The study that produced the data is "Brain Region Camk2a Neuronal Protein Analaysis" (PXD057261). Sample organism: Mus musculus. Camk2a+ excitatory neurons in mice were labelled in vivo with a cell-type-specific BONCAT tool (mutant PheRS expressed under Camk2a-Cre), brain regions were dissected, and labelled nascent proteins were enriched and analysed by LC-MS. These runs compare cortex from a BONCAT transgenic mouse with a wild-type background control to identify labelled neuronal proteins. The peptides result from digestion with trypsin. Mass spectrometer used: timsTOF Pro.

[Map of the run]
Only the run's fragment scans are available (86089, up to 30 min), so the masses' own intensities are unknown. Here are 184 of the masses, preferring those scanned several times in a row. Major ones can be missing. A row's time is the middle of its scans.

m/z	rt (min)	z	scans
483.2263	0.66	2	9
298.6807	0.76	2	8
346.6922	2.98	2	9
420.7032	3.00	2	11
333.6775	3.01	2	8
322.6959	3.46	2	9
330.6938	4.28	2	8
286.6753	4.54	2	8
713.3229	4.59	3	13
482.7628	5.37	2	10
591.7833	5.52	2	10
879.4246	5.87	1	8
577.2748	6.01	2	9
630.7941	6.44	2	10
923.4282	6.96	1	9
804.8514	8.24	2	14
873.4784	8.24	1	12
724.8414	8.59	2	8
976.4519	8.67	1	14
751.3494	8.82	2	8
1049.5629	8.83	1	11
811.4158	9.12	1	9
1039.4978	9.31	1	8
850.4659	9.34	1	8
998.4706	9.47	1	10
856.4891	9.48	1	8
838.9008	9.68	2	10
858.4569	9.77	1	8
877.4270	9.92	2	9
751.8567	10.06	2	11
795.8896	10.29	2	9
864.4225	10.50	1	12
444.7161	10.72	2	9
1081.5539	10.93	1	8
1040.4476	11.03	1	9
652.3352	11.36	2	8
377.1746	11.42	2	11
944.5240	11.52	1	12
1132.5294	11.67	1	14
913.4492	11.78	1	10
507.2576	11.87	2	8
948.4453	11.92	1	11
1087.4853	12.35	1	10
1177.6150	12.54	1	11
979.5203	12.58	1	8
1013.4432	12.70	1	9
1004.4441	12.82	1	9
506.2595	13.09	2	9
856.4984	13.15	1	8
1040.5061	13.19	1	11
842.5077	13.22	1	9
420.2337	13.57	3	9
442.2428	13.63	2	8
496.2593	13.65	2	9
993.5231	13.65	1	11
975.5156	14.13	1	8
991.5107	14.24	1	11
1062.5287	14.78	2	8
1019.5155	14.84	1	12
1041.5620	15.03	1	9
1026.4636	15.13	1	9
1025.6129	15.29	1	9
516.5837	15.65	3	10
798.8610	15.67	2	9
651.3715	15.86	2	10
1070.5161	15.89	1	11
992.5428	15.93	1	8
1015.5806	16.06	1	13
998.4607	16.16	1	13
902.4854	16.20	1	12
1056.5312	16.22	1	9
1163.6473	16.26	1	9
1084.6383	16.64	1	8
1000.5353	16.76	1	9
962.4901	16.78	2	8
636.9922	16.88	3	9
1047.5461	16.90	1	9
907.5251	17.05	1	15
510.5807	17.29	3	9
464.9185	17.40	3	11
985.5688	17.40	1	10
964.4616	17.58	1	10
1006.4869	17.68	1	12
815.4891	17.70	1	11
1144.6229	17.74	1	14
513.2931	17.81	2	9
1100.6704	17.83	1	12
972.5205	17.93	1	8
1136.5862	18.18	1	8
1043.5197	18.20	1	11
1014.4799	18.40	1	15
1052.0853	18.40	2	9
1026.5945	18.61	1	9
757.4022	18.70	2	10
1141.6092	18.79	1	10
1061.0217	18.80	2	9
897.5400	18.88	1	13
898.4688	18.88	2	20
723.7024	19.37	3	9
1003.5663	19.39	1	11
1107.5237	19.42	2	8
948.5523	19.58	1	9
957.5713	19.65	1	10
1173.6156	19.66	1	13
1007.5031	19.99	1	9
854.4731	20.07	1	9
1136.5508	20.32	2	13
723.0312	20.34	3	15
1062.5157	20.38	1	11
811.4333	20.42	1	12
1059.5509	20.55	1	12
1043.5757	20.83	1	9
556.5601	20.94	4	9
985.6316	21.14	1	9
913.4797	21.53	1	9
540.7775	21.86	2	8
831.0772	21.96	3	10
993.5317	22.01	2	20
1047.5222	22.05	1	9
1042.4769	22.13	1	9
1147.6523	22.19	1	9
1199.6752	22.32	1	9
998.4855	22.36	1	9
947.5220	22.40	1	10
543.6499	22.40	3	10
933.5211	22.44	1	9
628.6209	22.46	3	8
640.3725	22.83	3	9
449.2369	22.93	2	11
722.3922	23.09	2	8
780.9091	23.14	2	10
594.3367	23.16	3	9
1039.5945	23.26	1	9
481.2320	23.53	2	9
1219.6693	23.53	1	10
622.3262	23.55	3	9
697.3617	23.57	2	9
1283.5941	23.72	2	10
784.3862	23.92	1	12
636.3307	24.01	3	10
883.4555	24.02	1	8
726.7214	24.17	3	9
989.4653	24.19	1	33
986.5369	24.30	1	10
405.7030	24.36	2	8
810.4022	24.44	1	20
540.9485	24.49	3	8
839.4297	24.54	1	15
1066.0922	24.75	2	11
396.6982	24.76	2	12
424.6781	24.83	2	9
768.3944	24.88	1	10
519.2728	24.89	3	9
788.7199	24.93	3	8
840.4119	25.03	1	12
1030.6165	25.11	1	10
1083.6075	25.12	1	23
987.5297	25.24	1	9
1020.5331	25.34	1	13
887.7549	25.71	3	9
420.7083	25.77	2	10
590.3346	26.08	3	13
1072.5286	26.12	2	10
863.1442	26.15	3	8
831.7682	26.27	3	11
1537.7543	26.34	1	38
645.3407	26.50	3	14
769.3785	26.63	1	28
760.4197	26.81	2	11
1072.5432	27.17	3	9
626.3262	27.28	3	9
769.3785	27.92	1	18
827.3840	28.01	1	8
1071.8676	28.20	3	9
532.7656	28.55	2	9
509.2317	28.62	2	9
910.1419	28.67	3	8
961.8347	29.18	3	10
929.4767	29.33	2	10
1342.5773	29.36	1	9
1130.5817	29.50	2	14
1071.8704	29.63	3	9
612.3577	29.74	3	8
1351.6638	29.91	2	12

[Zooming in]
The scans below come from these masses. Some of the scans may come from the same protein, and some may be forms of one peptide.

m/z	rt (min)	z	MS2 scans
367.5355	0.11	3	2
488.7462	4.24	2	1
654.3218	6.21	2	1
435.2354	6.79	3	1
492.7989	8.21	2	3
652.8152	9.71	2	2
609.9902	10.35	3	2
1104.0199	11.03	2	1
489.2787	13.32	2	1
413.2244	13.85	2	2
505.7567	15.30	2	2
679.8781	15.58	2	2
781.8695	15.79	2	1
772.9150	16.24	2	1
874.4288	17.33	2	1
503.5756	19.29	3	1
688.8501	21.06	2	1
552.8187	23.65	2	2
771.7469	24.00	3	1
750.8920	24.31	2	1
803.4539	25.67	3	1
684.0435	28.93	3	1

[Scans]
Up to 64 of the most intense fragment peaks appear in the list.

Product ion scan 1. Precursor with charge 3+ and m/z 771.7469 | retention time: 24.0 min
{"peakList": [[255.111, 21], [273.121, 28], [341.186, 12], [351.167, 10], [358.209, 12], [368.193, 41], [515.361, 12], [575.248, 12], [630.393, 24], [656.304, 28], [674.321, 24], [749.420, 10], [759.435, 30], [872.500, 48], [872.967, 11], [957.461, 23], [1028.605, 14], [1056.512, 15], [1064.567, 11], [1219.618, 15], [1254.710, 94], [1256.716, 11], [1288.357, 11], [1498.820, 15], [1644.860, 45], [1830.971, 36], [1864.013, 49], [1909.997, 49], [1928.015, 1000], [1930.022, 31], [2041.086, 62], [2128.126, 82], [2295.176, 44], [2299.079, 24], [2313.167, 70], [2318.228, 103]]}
Fragment matches: 1928.015 = y(18), 1254.710 = y(11), 2128.126 = y(20), 2041.086 = y(19), 1864.013 = y(18)-CH4SO, 1909.997 = y(18)-H2O, 1644.860 = y(15), 368.193 = b(4)-H2O, 1830.971 = y(17), 759.435 = y(6), 273.121 = b(3), 630.393 = y(5), 255.111 = b(3)-H2O, 1028.605 = y(9), 575.248 = internal-PSVM[+15.9949]GS, 515.361 = y(4), 1064.567 = y(20)²⁺, 749.420 = y(14)²⁺
What it could be:
1) GQSLPSVM[+15.9949]GSVPEGVLEDIKVR | almost certain, 99%

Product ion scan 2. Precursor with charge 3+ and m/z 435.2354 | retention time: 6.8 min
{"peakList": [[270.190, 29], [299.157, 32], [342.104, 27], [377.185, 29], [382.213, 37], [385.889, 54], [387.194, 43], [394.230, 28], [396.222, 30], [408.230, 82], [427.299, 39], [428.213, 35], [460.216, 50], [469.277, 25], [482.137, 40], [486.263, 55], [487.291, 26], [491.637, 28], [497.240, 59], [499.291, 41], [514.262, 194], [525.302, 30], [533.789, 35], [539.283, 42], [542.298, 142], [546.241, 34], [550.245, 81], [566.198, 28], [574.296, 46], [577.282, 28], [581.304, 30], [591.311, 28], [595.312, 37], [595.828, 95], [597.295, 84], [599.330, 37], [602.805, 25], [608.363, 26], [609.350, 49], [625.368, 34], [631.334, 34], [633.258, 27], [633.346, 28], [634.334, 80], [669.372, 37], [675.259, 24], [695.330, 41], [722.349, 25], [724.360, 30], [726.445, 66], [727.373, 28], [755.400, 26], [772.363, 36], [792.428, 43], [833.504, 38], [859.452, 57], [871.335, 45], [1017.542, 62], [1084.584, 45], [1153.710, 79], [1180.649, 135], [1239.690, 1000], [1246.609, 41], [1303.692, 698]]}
Fragment matches: 1303.692 = precursor, 514.262 = b(4), 542.298 = y(9)-CH4SO²⁺, 597.295 = b(5)-CH4SO, 497.240 = b(4)-NH3, 574.296 = y(9)²⁺, 382.213 = b(3)-NH3, 270.190 = b(2)
What it could be:
1) RLEDM[+15.9949]QALRR | highly likely, 90%

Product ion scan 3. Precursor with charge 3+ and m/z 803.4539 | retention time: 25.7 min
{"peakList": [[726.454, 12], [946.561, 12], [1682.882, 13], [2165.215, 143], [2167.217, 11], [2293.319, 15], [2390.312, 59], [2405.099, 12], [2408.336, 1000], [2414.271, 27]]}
Fragment matches: 2408.336 = precursor, 2165.215 = y(19), 2293.319 = y(20), 1682.882 = b(15), 726.454 = y(6)
What it could be:
1) DKPTETLLNTVKDNLPIQIQK | about even, 60%

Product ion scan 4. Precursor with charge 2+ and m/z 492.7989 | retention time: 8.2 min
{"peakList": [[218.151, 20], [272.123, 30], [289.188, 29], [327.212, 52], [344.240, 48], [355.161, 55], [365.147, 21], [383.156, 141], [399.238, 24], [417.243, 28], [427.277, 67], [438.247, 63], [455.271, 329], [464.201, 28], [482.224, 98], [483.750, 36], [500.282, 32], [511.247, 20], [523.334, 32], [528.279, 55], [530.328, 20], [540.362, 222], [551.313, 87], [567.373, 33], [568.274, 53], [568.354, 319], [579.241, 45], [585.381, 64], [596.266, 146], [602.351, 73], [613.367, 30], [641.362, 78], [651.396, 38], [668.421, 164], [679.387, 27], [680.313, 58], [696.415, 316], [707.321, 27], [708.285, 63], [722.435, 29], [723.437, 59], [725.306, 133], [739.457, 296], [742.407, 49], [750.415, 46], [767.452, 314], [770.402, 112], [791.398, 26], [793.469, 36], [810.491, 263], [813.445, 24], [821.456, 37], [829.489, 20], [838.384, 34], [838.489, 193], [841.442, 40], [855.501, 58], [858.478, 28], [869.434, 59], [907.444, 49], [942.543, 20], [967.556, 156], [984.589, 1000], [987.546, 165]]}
Fragment matches: 984.589 = precursor, 455.271 = b(4), 568.354 = b(5), 696.415 = b(6), 767.452 = b(7), 739.457 = a(7), 810.491 = a(8), 540.362 = a(5), 838.489 = b(8), 668.421 = a(6), 641.362 = y(6)-NH3, 427.277 = a(4), 438.247 = b(4)-NH3, 327.212 = b(3), 750.415 = b(7)-NH3, 821.456 = b(8)-NH3, 289.188 = y(3), 417.243 = y(4), 679.387 = b(6)-NH3, 218.151 = y(2), 530.328 = y(5)
What it could be:
1) RGLQIQAAK | almost certain, 99%

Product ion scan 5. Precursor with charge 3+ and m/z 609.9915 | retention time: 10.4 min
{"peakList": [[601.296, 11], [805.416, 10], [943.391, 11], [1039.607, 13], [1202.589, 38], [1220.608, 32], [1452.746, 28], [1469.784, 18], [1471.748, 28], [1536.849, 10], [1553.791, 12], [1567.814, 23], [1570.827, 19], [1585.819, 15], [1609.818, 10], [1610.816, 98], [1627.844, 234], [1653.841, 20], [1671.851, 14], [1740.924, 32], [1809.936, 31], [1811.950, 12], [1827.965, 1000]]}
Fragment matches: 1827.965 = precursor, 1627.844 = y(15), 1610.816 = y(15)-NH3, 1740.924 = y(16), 1452.746 = y(13)-NH3, 1653.841 = b(16), 1570.827 = y(14), 1469.784 = y(13), 1039.607 = y(10), 1553.791 = y(14)-NH3, 805.416 = y(15)-H2O²⁺, 1609.818 = y(15)-H2O
What it could be:
1) SIGTC[+57.0215]NRPLGAGEALRR | highly likely, 90%

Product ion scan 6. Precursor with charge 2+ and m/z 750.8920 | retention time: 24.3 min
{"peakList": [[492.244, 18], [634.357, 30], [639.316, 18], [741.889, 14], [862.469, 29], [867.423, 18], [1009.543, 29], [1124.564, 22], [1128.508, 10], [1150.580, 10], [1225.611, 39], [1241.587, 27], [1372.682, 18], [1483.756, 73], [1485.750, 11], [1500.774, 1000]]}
Fragment matches: 1500.774 = precursor, 1225.611 = y(10), 634.357 = y(5), 862.469 = y(7), 1009.543 = y(8), 1241.587 = b(10), 1124.564 = y(9), 639.316 = b(5), 1372.682 = y(11), 492.244 = b(4), 867.423 = b(7), 741.889 = precursor-H2O²⁺, 1128.508 = b(9)
What it could be:
1) KFTDFIDTC[+57.0215]LIK | almost certain, 99%

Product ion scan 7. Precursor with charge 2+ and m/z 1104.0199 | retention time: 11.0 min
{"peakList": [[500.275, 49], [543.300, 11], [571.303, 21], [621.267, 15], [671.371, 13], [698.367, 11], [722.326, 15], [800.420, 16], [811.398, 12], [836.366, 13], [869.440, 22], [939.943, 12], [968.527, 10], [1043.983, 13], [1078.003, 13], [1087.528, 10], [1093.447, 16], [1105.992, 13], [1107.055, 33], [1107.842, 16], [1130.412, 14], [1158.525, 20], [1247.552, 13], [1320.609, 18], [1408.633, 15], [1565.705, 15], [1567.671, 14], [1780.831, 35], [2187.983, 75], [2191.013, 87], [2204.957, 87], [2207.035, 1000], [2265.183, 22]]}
Fragment matches: 2207.035 = precursor, 500.275 = b(5), 869.440 = b(10)-H2O, 571.303 = b(6), 1320.609 = y(11), 800.420 = b(9), 621.267 = y(5), 1565.705 = y(14), 722.326 = y(6), 836.366 = y(7), 968.527 = b(11)-H2O
What it could be:
1) LSEVAAAGTSVQEQNTTDEEK | highly likely, 90%

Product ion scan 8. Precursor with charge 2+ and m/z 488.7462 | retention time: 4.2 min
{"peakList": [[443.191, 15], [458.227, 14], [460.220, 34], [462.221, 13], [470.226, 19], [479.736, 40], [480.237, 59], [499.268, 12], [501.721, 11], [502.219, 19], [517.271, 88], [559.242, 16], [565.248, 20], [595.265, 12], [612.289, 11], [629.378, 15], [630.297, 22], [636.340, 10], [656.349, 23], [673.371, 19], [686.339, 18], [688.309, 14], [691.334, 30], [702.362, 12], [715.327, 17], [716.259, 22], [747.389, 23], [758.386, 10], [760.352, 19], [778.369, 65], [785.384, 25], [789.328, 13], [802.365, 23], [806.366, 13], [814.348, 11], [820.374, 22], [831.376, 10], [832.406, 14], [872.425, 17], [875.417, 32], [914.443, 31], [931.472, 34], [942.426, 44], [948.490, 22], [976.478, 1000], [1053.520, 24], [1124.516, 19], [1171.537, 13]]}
Fragment matches: 976.478 = precursor, 517.271 = y(5), 479.736 = precursor-H2O²⁺, 785.384 = y(7)-NH3, 802.365 = b(8), 656.349 = y(6)-NH3, 673.371 = y(6), 872.425 = y(8)-NH3, 715.327 = b(7), 443.191 = b(4)-NH3
What it could be:
1) SSERPGTSR | almost certain, 99%

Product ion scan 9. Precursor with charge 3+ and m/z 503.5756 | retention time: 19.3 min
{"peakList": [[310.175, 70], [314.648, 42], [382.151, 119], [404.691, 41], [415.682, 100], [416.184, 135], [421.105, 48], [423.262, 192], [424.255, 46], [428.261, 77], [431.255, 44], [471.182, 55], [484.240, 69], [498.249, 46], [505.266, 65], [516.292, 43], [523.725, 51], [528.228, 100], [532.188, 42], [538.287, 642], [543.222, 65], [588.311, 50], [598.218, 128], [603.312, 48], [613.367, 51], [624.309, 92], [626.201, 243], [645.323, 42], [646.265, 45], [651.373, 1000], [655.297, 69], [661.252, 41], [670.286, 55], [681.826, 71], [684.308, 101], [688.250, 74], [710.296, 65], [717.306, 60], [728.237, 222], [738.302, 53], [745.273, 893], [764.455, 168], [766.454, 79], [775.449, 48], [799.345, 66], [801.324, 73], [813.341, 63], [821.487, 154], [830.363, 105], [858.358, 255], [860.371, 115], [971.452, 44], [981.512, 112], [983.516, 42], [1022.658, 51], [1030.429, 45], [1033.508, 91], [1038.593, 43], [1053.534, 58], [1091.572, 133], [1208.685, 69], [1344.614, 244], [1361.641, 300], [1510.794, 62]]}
Fragment matches: 651.373 = y(5), 745.273 = b(6), 538.287 = y(4), 1361.641 = y(11), 858.358 = b(7), 1344.614 = b(11)-H2O, 728.237 = b(6)-NH3, 423.262 = y(3), 764.455 = y(6), 821.487 = y(7), 1091.572 = y(9)-H2O, 382.151 = b(3)-H2O, 981.512 = y(8), 830.363 = a(7), 528.228 = b(4), 688.250 = b(5), 310.175 = y(2), 505.266 = internal-LDIY, 971.452 = b(8)
What it could be:
1) FDHQC[+57.0215]GLLDIYK | almost certain, 99%

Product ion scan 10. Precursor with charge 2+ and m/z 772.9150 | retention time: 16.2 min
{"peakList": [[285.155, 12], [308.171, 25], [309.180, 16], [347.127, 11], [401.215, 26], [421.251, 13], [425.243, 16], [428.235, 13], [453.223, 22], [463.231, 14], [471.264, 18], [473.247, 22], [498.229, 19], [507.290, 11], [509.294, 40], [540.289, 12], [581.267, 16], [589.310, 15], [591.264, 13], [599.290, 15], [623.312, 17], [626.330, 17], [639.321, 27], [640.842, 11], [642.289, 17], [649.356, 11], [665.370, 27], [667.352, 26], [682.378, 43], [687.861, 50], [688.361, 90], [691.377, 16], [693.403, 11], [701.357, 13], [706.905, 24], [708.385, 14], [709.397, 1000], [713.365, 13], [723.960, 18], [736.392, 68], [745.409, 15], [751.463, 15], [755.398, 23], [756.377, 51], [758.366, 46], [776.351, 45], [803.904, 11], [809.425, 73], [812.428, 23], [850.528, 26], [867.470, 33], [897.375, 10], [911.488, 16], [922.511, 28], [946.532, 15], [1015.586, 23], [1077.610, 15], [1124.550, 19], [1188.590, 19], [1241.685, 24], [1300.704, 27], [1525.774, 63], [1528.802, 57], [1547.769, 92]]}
Fragment matches: 809.425 = y(7), 736.392 = b(7), 687.861 = y(12)²⁺, 922.511 = y(8), 308.171 = b(3), 1124.550 = y(10), 623.312 = b(6), 626.330 = b(12)-H2O²⁺, 946.532 = b(9), 599.290 = y(5), 421.251 = b(4)
What it could be:
1) GLHLSDIPIHDATR | highly likely, 90%

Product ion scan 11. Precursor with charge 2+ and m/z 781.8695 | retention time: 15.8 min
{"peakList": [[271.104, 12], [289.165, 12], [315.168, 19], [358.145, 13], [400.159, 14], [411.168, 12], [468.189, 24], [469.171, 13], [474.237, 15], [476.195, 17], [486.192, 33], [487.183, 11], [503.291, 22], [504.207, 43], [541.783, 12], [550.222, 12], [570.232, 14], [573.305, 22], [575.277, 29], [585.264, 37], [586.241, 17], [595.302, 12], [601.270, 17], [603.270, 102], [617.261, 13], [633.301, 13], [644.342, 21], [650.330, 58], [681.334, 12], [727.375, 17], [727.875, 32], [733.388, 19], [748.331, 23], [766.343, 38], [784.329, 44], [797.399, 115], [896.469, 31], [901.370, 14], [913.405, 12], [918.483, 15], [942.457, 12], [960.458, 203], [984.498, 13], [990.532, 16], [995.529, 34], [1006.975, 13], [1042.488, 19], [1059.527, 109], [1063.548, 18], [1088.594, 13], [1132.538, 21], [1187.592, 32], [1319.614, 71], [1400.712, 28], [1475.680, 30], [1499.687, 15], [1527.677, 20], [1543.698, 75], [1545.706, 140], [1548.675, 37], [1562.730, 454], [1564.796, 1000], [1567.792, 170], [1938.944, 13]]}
Fragment matches: 1562.730 = precursor, 960.458 = y(7), 797.399 = y(6), 1059.527 = y(8), 603.270 = b(7), 650.330 = y(5), 504.207 = b(6), 766.343 = b(8), 585.264 = b(7)-H2O, 995.529 = y(8)-CH4SO, 486.192 = b(6)-H2O, 1187.592 = y(9), 896.469 = y(7)-CH4SO, 1475.680 = y(13), 575.277 = a(7), 748.331 = b(8)-H2O, 503.291 = y(4), 315.168 = internal-SQV, 1042.488 = y(8)-NH3, 586.241 = b(7)-NH3, 633.301 = y(5)-NH3, 942.457 = y(7)-H2O, 289.165 = y(2), 271.104 = b(4)-H2O, 681.334 = y(11)²⁺, 913.405 = b(9), 487.183 = b(6)-NH3
What it could be:
1) SGGSSQVYFM[+15.9949]TLNR | almost certain, 99%
Further peaks fit a co-eluting peptide: AM[+15.9949]GVVVATGVNTEIGK (2+), giving 474.237 = b(5), 573.305 = b(6), 644.342 = b(7), 1088.594 = y(11)

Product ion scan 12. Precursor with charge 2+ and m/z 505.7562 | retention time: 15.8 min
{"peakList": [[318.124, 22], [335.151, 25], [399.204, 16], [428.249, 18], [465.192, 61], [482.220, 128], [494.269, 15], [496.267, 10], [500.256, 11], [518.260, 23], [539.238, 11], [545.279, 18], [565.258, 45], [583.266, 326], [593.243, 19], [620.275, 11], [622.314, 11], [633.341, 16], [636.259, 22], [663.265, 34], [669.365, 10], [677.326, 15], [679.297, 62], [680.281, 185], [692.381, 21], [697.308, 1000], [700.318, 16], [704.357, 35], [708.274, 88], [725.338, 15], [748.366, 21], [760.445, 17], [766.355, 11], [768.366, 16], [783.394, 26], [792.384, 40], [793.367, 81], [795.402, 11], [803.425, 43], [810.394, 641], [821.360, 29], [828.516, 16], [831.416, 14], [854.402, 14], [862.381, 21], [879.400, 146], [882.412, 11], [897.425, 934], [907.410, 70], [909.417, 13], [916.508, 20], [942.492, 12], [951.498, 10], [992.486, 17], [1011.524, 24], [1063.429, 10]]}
Fragment matches: 697.308 = y(5), 897.425 = y(7), 810.394 = y(6), 583.266 = y(4), 680.281 = y(5)-NH3, 482.220 = y(3), 793.367 = y(6)-NH3, 679.297 = y(5)-H2O, 465.192 = y(3)-NH3, 565.258 = y(4)-H2O, 792.384 = y(6)-H2O, 335.151 = y(2), 318.124 = y(2)-NH3, 428.249 = b(4)
What it could be:
1) ISINTFC[+57.0215]R | almost certain, 99%

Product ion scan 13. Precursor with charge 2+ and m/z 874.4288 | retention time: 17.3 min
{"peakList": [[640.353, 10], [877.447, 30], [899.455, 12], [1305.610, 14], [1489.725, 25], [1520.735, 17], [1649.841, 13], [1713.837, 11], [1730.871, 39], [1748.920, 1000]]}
Fragment matches: 1305.610 = y(12), 899.455 = y(8), 640.353 = y(6)
What it could be:
1) VETIGDAYC[+57.0215]VASGLHR | about even, 60%

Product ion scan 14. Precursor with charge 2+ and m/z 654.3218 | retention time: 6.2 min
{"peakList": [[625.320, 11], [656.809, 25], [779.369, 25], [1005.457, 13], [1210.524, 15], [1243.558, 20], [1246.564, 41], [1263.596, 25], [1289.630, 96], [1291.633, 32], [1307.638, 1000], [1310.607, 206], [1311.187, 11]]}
Fragment matches: 1307.638 = precursor, 779.369 = b(6), 1005.457 = b(8)
What it could be:
1) TRTEYQPEQR | about even, 60%

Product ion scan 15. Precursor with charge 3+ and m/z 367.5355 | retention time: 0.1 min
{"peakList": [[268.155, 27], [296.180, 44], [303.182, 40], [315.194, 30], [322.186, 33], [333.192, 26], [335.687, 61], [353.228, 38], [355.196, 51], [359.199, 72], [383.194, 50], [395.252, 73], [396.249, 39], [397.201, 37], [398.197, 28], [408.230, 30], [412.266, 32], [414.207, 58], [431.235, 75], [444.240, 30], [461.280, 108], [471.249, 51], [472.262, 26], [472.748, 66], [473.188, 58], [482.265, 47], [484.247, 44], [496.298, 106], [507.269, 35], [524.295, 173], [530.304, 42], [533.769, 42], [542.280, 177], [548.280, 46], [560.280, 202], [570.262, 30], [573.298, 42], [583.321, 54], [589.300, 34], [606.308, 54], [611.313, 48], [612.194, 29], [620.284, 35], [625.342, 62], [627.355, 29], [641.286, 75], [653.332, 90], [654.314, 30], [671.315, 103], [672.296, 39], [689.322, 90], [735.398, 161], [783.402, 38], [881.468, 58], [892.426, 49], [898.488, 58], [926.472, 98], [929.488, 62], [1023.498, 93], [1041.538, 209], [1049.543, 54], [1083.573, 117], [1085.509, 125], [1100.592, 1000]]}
Fragment matches: 1100.592 = precursor, 560.280 = y(4), 524.295 = b(4)-NH3, 671.315 = y(5)-H2O, 926.472 = b(7), 689.322 = y(5), 653.332 = b(5)-NH3, 431.235 = y(3), 395.252 = b(3)-NH3, 472.748 = y(7)²⁺, 335.687 = b(5)²⁺, 898.488 = a(7), 414.207 = y(3)-NH3, 296.180 = b(2)-NH3, 303.182 = y(2), 672.296 = y(5)-NH3
What it could be:
1) RRVEEQQR | almost certain, 99%

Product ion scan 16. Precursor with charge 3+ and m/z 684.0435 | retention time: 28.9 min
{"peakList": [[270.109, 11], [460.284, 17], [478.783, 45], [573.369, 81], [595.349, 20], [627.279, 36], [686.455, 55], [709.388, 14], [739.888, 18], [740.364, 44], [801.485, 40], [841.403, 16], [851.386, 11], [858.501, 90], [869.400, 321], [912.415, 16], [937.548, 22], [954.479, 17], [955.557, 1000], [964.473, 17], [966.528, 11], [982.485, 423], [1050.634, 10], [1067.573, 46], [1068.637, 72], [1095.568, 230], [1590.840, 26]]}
Fragment matches: 955.557 = y(9), 982.485 = b(8), 869.400 = b(7), 1095.568 = b(9), 858.501 = y(8), 573.369 = y(5), 1068.637 = y(10), 686.455 = y(6), 1067.573 = a(9), 740.364 = b(6), 801.485 = y(7), 627.279 = b(5), 1590.840 = b(14), 937.548 = y(9)-H2O, 595.349 = internal-PGDLLV, 460.284 = y(4), 964.473 = b(8)-H2O, 841.403 = a(7), 270.109 = internal-PGD, 851.386 = b(7)-H2O, 1050.634 = y(10)-H2O
What it could be:
1) ERPEDLELLPGDLLVVSR | almost certain, 99%

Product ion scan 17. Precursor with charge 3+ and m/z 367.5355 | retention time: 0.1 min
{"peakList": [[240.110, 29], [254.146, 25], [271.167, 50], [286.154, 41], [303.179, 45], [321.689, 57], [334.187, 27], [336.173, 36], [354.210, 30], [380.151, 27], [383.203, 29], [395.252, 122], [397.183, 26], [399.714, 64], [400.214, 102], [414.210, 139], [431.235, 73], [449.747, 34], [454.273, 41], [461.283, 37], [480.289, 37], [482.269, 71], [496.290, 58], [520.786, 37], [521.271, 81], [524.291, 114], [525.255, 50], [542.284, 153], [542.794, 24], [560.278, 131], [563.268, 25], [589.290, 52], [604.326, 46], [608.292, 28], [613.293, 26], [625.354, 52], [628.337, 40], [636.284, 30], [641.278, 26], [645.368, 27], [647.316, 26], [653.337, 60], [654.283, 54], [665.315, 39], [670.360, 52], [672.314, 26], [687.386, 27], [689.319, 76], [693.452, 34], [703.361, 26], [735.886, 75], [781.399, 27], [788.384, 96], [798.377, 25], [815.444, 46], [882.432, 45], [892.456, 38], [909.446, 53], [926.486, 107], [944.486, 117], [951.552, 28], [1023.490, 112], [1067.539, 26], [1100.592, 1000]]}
The same precursor as scan 15 and at about the same time. Shared peaks include scan 15's b(7), y(2), y(3), y(4) and y(5).
Fragment matches: 1100.592 = precursor, 414.210 = y(3)-NH3, 560.278 = y(4), 395.252 = b(3)-NH3, 944.486 = y(7), 524.291 = b(4)-NH3, 926.486 = b(7), 788.384 = y(6), 689.319 = y(5), 431.235 = y(3), 399.714 = b(6)²⁺, 653.337 = b(5)-NH3, 909.446 = b(7)-NH3, 670.360 = b(5), 271.167 = b(4)²⁺, 303.179 = y(2), 286.154 = y(2)-NH3, 781.399 = b(6)-NH3
What it could be:
1) RRVEEQQR | almost certain, 99%

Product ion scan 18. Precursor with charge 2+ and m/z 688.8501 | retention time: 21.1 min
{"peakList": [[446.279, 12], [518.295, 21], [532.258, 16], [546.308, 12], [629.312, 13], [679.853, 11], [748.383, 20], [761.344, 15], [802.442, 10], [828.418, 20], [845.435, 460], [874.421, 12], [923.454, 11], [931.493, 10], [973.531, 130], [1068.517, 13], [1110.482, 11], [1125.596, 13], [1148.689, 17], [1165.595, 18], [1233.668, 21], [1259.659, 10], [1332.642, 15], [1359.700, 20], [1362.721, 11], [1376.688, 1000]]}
Fragment matches: 1376.688 = precursor, 845.435 = y(7), 973.531 = y(8), 518.295 = y(4), 748.383 = y(6), 532.258 = b(4), 629.312 = b(5)
What it could be:
1) C[+39.9949]FIKPTETLER | more likely than not, 75%

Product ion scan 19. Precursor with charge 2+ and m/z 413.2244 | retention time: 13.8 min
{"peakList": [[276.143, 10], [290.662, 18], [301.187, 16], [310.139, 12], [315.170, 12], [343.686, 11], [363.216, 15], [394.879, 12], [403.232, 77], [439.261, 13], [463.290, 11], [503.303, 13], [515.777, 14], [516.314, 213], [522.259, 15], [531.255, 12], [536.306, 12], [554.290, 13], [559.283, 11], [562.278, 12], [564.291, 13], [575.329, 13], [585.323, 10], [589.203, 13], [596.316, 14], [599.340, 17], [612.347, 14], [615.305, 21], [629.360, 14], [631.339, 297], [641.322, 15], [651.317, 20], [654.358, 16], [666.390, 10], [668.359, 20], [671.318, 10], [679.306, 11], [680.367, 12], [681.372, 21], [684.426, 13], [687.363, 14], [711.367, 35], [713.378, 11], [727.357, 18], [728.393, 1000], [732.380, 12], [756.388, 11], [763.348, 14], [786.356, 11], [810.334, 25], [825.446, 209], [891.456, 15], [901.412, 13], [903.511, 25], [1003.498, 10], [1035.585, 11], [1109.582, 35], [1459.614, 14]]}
Fragment matches: 728.393 = y(6), 631.339 = y(5), 516.314 = y(4), 825.446 = precursor, 403.232 = y(3), 711.367 = y(6)-NH3, 536.306 = b(5), 310.139 = b(3)
What it could be:
1) PPDLLDR | almost certain, 99%

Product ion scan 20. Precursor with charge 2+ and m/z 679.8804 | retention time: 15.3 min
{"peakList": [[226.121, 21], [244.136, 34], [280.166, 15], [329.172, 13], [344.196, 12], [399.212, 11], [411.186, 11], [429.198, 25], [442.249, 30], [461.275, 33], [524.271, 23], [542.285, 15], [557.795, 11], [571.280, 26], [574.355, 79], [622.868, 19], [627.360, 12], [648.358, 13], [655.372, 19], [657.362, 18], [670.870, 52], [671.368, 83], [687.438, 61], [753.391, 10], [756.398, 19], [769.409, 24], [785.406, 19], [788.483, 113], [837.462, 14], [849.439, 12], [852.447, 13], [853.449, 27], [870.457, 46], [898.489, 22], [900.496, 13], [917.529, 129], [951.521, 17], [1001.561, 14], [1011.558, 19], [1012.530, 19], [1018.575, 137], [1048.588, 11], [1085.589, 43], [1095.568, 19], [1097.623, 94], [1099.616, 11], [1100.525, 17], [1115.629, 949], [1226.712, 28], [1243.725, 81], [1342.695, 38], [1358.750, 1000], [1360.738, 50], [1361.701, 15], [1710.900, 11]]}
Fragment matches: 1358.750 = precursor, 1115.629 = y(10), 1018.575 = y(9), 917.529 = y(8), 788.483 = y(7), 1097.623 = y(10)-H2O, 671.368 = precursor-NH3²⁺, 1243.725 = y(11), 574.355 = y(5), 687.438 = y(6), 670.870 = precursor-H2O²⁺, 461.275 = y(4), 429.198 = internal-PTET, 898.489 = b(8), 226.121 = b(2)-H2O, 785.406 = b(7), 1095.568 = b(10)-H2O, 1012.530 = b(9), 542.285 = internal-PTETL, 1001.561 = y(9)-NH3, 900.496 = y(8)-NH3
What it could be:
1) DKPTETLLNTVK | almost certain, 99%

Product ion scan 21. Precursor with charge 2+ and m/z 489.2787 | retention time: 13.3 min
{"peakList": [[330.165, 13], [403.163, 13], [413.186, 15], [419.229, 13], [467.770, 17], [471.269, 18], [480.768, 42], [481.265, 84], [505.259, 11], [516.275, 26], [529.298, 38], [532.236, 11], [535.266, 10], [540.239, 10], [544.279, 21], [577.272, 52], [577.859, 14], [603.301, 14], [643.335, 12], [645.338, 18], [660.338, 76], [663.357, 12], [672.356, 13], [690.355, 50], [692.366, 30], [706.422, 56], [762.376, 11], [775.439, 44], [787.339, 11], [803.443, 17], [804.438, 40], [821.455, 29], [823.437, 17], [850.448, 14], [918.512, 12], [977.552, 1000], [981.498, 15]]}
Fragment matches: 977.552 = precursor, 706.422 = y(6), 577.272 = b(5), 690.355 = b(6), 480.768 = precursor-NH3²⁺, 821.455 = y(7), 803.443 = b(7)
What it could be:
1) RDGTFLIR | almost certain, 99%

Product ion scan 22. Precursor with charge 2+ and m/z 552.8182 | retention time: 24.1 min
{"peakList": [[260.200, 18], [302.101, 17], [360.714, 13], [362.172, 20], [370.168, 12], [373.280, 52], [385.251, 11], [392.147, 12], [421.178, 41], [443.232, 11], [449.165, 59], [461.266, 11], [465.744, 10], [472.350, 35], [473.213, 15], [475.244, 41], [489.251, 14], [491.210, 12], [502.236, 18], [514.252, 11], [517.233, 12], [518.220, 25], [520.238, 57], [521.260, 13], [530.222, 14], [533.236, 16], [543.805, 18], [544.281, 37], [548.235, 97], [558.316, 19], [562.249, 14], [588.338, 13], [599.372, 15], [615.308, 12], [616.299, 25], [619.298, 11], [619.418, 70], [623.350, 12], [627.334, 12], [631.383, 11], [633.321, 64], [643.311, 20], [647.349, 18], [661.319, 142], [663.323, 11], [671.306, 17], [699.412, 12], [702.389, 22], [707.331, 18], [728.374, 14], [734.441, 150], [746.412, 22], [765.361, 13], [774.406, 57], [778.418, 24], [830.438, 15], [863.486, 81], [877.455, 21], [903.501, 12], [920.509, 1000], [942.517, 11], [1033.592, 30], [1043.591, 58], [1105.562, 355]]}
Fragment matches: 920.509 = y(8), 734.441 = y(6), 863.486 = y(7), 619.418 = y(5), 449.165 = internal-GEDF, 373.280 = y(3), 472.350 = y(4), 1033.592 = y(9), 362.172 = internal-DFV, 260.200 = y(2), 491.210 = internal-EDFV, 392.147 = internal-EDF
What it could be:
1) AIGEDFVLLK | almost certain, 99%

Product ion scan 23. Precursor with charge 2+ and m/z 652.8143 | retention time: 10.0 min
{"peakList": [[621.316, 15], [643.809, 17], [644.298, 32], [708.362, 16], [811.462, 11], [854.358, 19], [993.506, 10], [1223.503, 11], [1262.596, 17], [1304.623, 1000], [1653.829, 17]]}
Fragment matches: 1304.623 = precursor, 644.298 = precursor-NH3²⁺, 854.358 = b(7), 643.809 = precursor-H2O²⁺, 708.362 = y(5), 993.506 = y(7)
What it could be:
1) [-17.0265]-QAEREQEYIR | highly likely, 90%

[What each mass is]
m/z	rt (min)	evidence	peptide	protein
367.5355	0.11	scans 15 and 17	RRVEEQQR	Mink1
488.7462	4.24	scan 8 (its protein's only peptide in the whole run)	SSERPGTSR	Ambra1 (rests on one peptide)
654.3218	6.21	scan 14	TRTEYQPEQR (uncertain)	Nsg2, if the peptide is right
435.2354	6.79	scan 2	RLEDM[+15.9949]QALRR	Mink1
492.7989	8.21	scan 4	RGLQIQAAK	Actr10
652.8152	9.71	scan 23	[-17.0265]-QAEREQEYIR	a variant or close relative of Mink1
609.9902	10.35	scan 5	SIGTC[+57.0215]NRPLGAGEALRR	Strbp
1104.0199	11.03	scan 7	LSEVAAAGTSVQEQNTTDEEK	Clec16a
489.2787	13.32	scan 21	RDGTFLIR	Pik3r2
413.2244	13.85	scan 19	PPDLLDR	Strbp
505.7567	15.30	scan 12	ISINTFC[+57.0215]R	Gucy1a2
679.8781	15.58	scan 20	DKPTETLLNTVK	Strbp
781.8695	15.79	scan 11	SGGSSQVYFM[+15.9949]TLNR	Mink1
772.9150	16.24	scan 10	GLHLSDIPIHDATR	Gucy1a2
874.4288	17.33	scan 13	VETIGDAYC[+57.0215]VASGLHR (uncertain)	Gucy1a2, if the peptide is right
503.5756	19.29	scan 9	FDHQC[+57.0215]GLLDIYK	Gucy1a2
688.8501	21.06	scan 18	C[+39.9949]FIKPTETLER (uncertain)	Clec16a, if the peptide is right
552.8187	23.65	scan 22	AIGEDFVLLK	Mink1
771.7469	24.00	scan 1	GQSLPSVM[+15.9949]GSVPEGVLEDIKVR	Actr10
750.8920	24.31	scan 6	KFTDFIDTC[+57.0215]LIK	Mink1
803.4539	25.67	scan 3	DKPTETLLNTVKDNLPIQIQK (uncertain)	Strbp, if the peptide is right
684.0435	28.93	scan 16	ERPEDLELLPGDLLVVSR	Pik3r2

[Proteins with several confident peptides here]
- Scans 1 and 4: 2 peptides of Actin-related protein 10 (Actr10, Q9QZB7). These scans cover residues 192-213 and 222-230 of its 417 residues.
- Scans 2, 6, 11, 15, 17, 22 and 23: 6 peptides of Misshapen-like kinase 1 (Mink1, Q9JM52) or of its close relatives.
- Scans 5, 19 and 20: 3 peptides of Spermatid perinuclear RNA-binding protein (Strbp, Q91WM1). These scans cover residues 111-122, 186-192 and 250-266 of its 672 residues. Scan 3 may belong here too.
- Scans 9, 10 and 12: 3 peptides of Guanylate cyclase soluble subunit alpha-2 (Gucy1a2, F8VQK3). These scans cover residues 316-323, 435-448 and 551-562 of its 730 residues. Scan 13 may belong here too.
- Scans 16 and 21: 2 peptides of Phosphatidylinositol 3-kinase regulatory subunit beta (Pik3r2, O08908). These scans cover residues 18-35 and 634-641 of its 722 residues.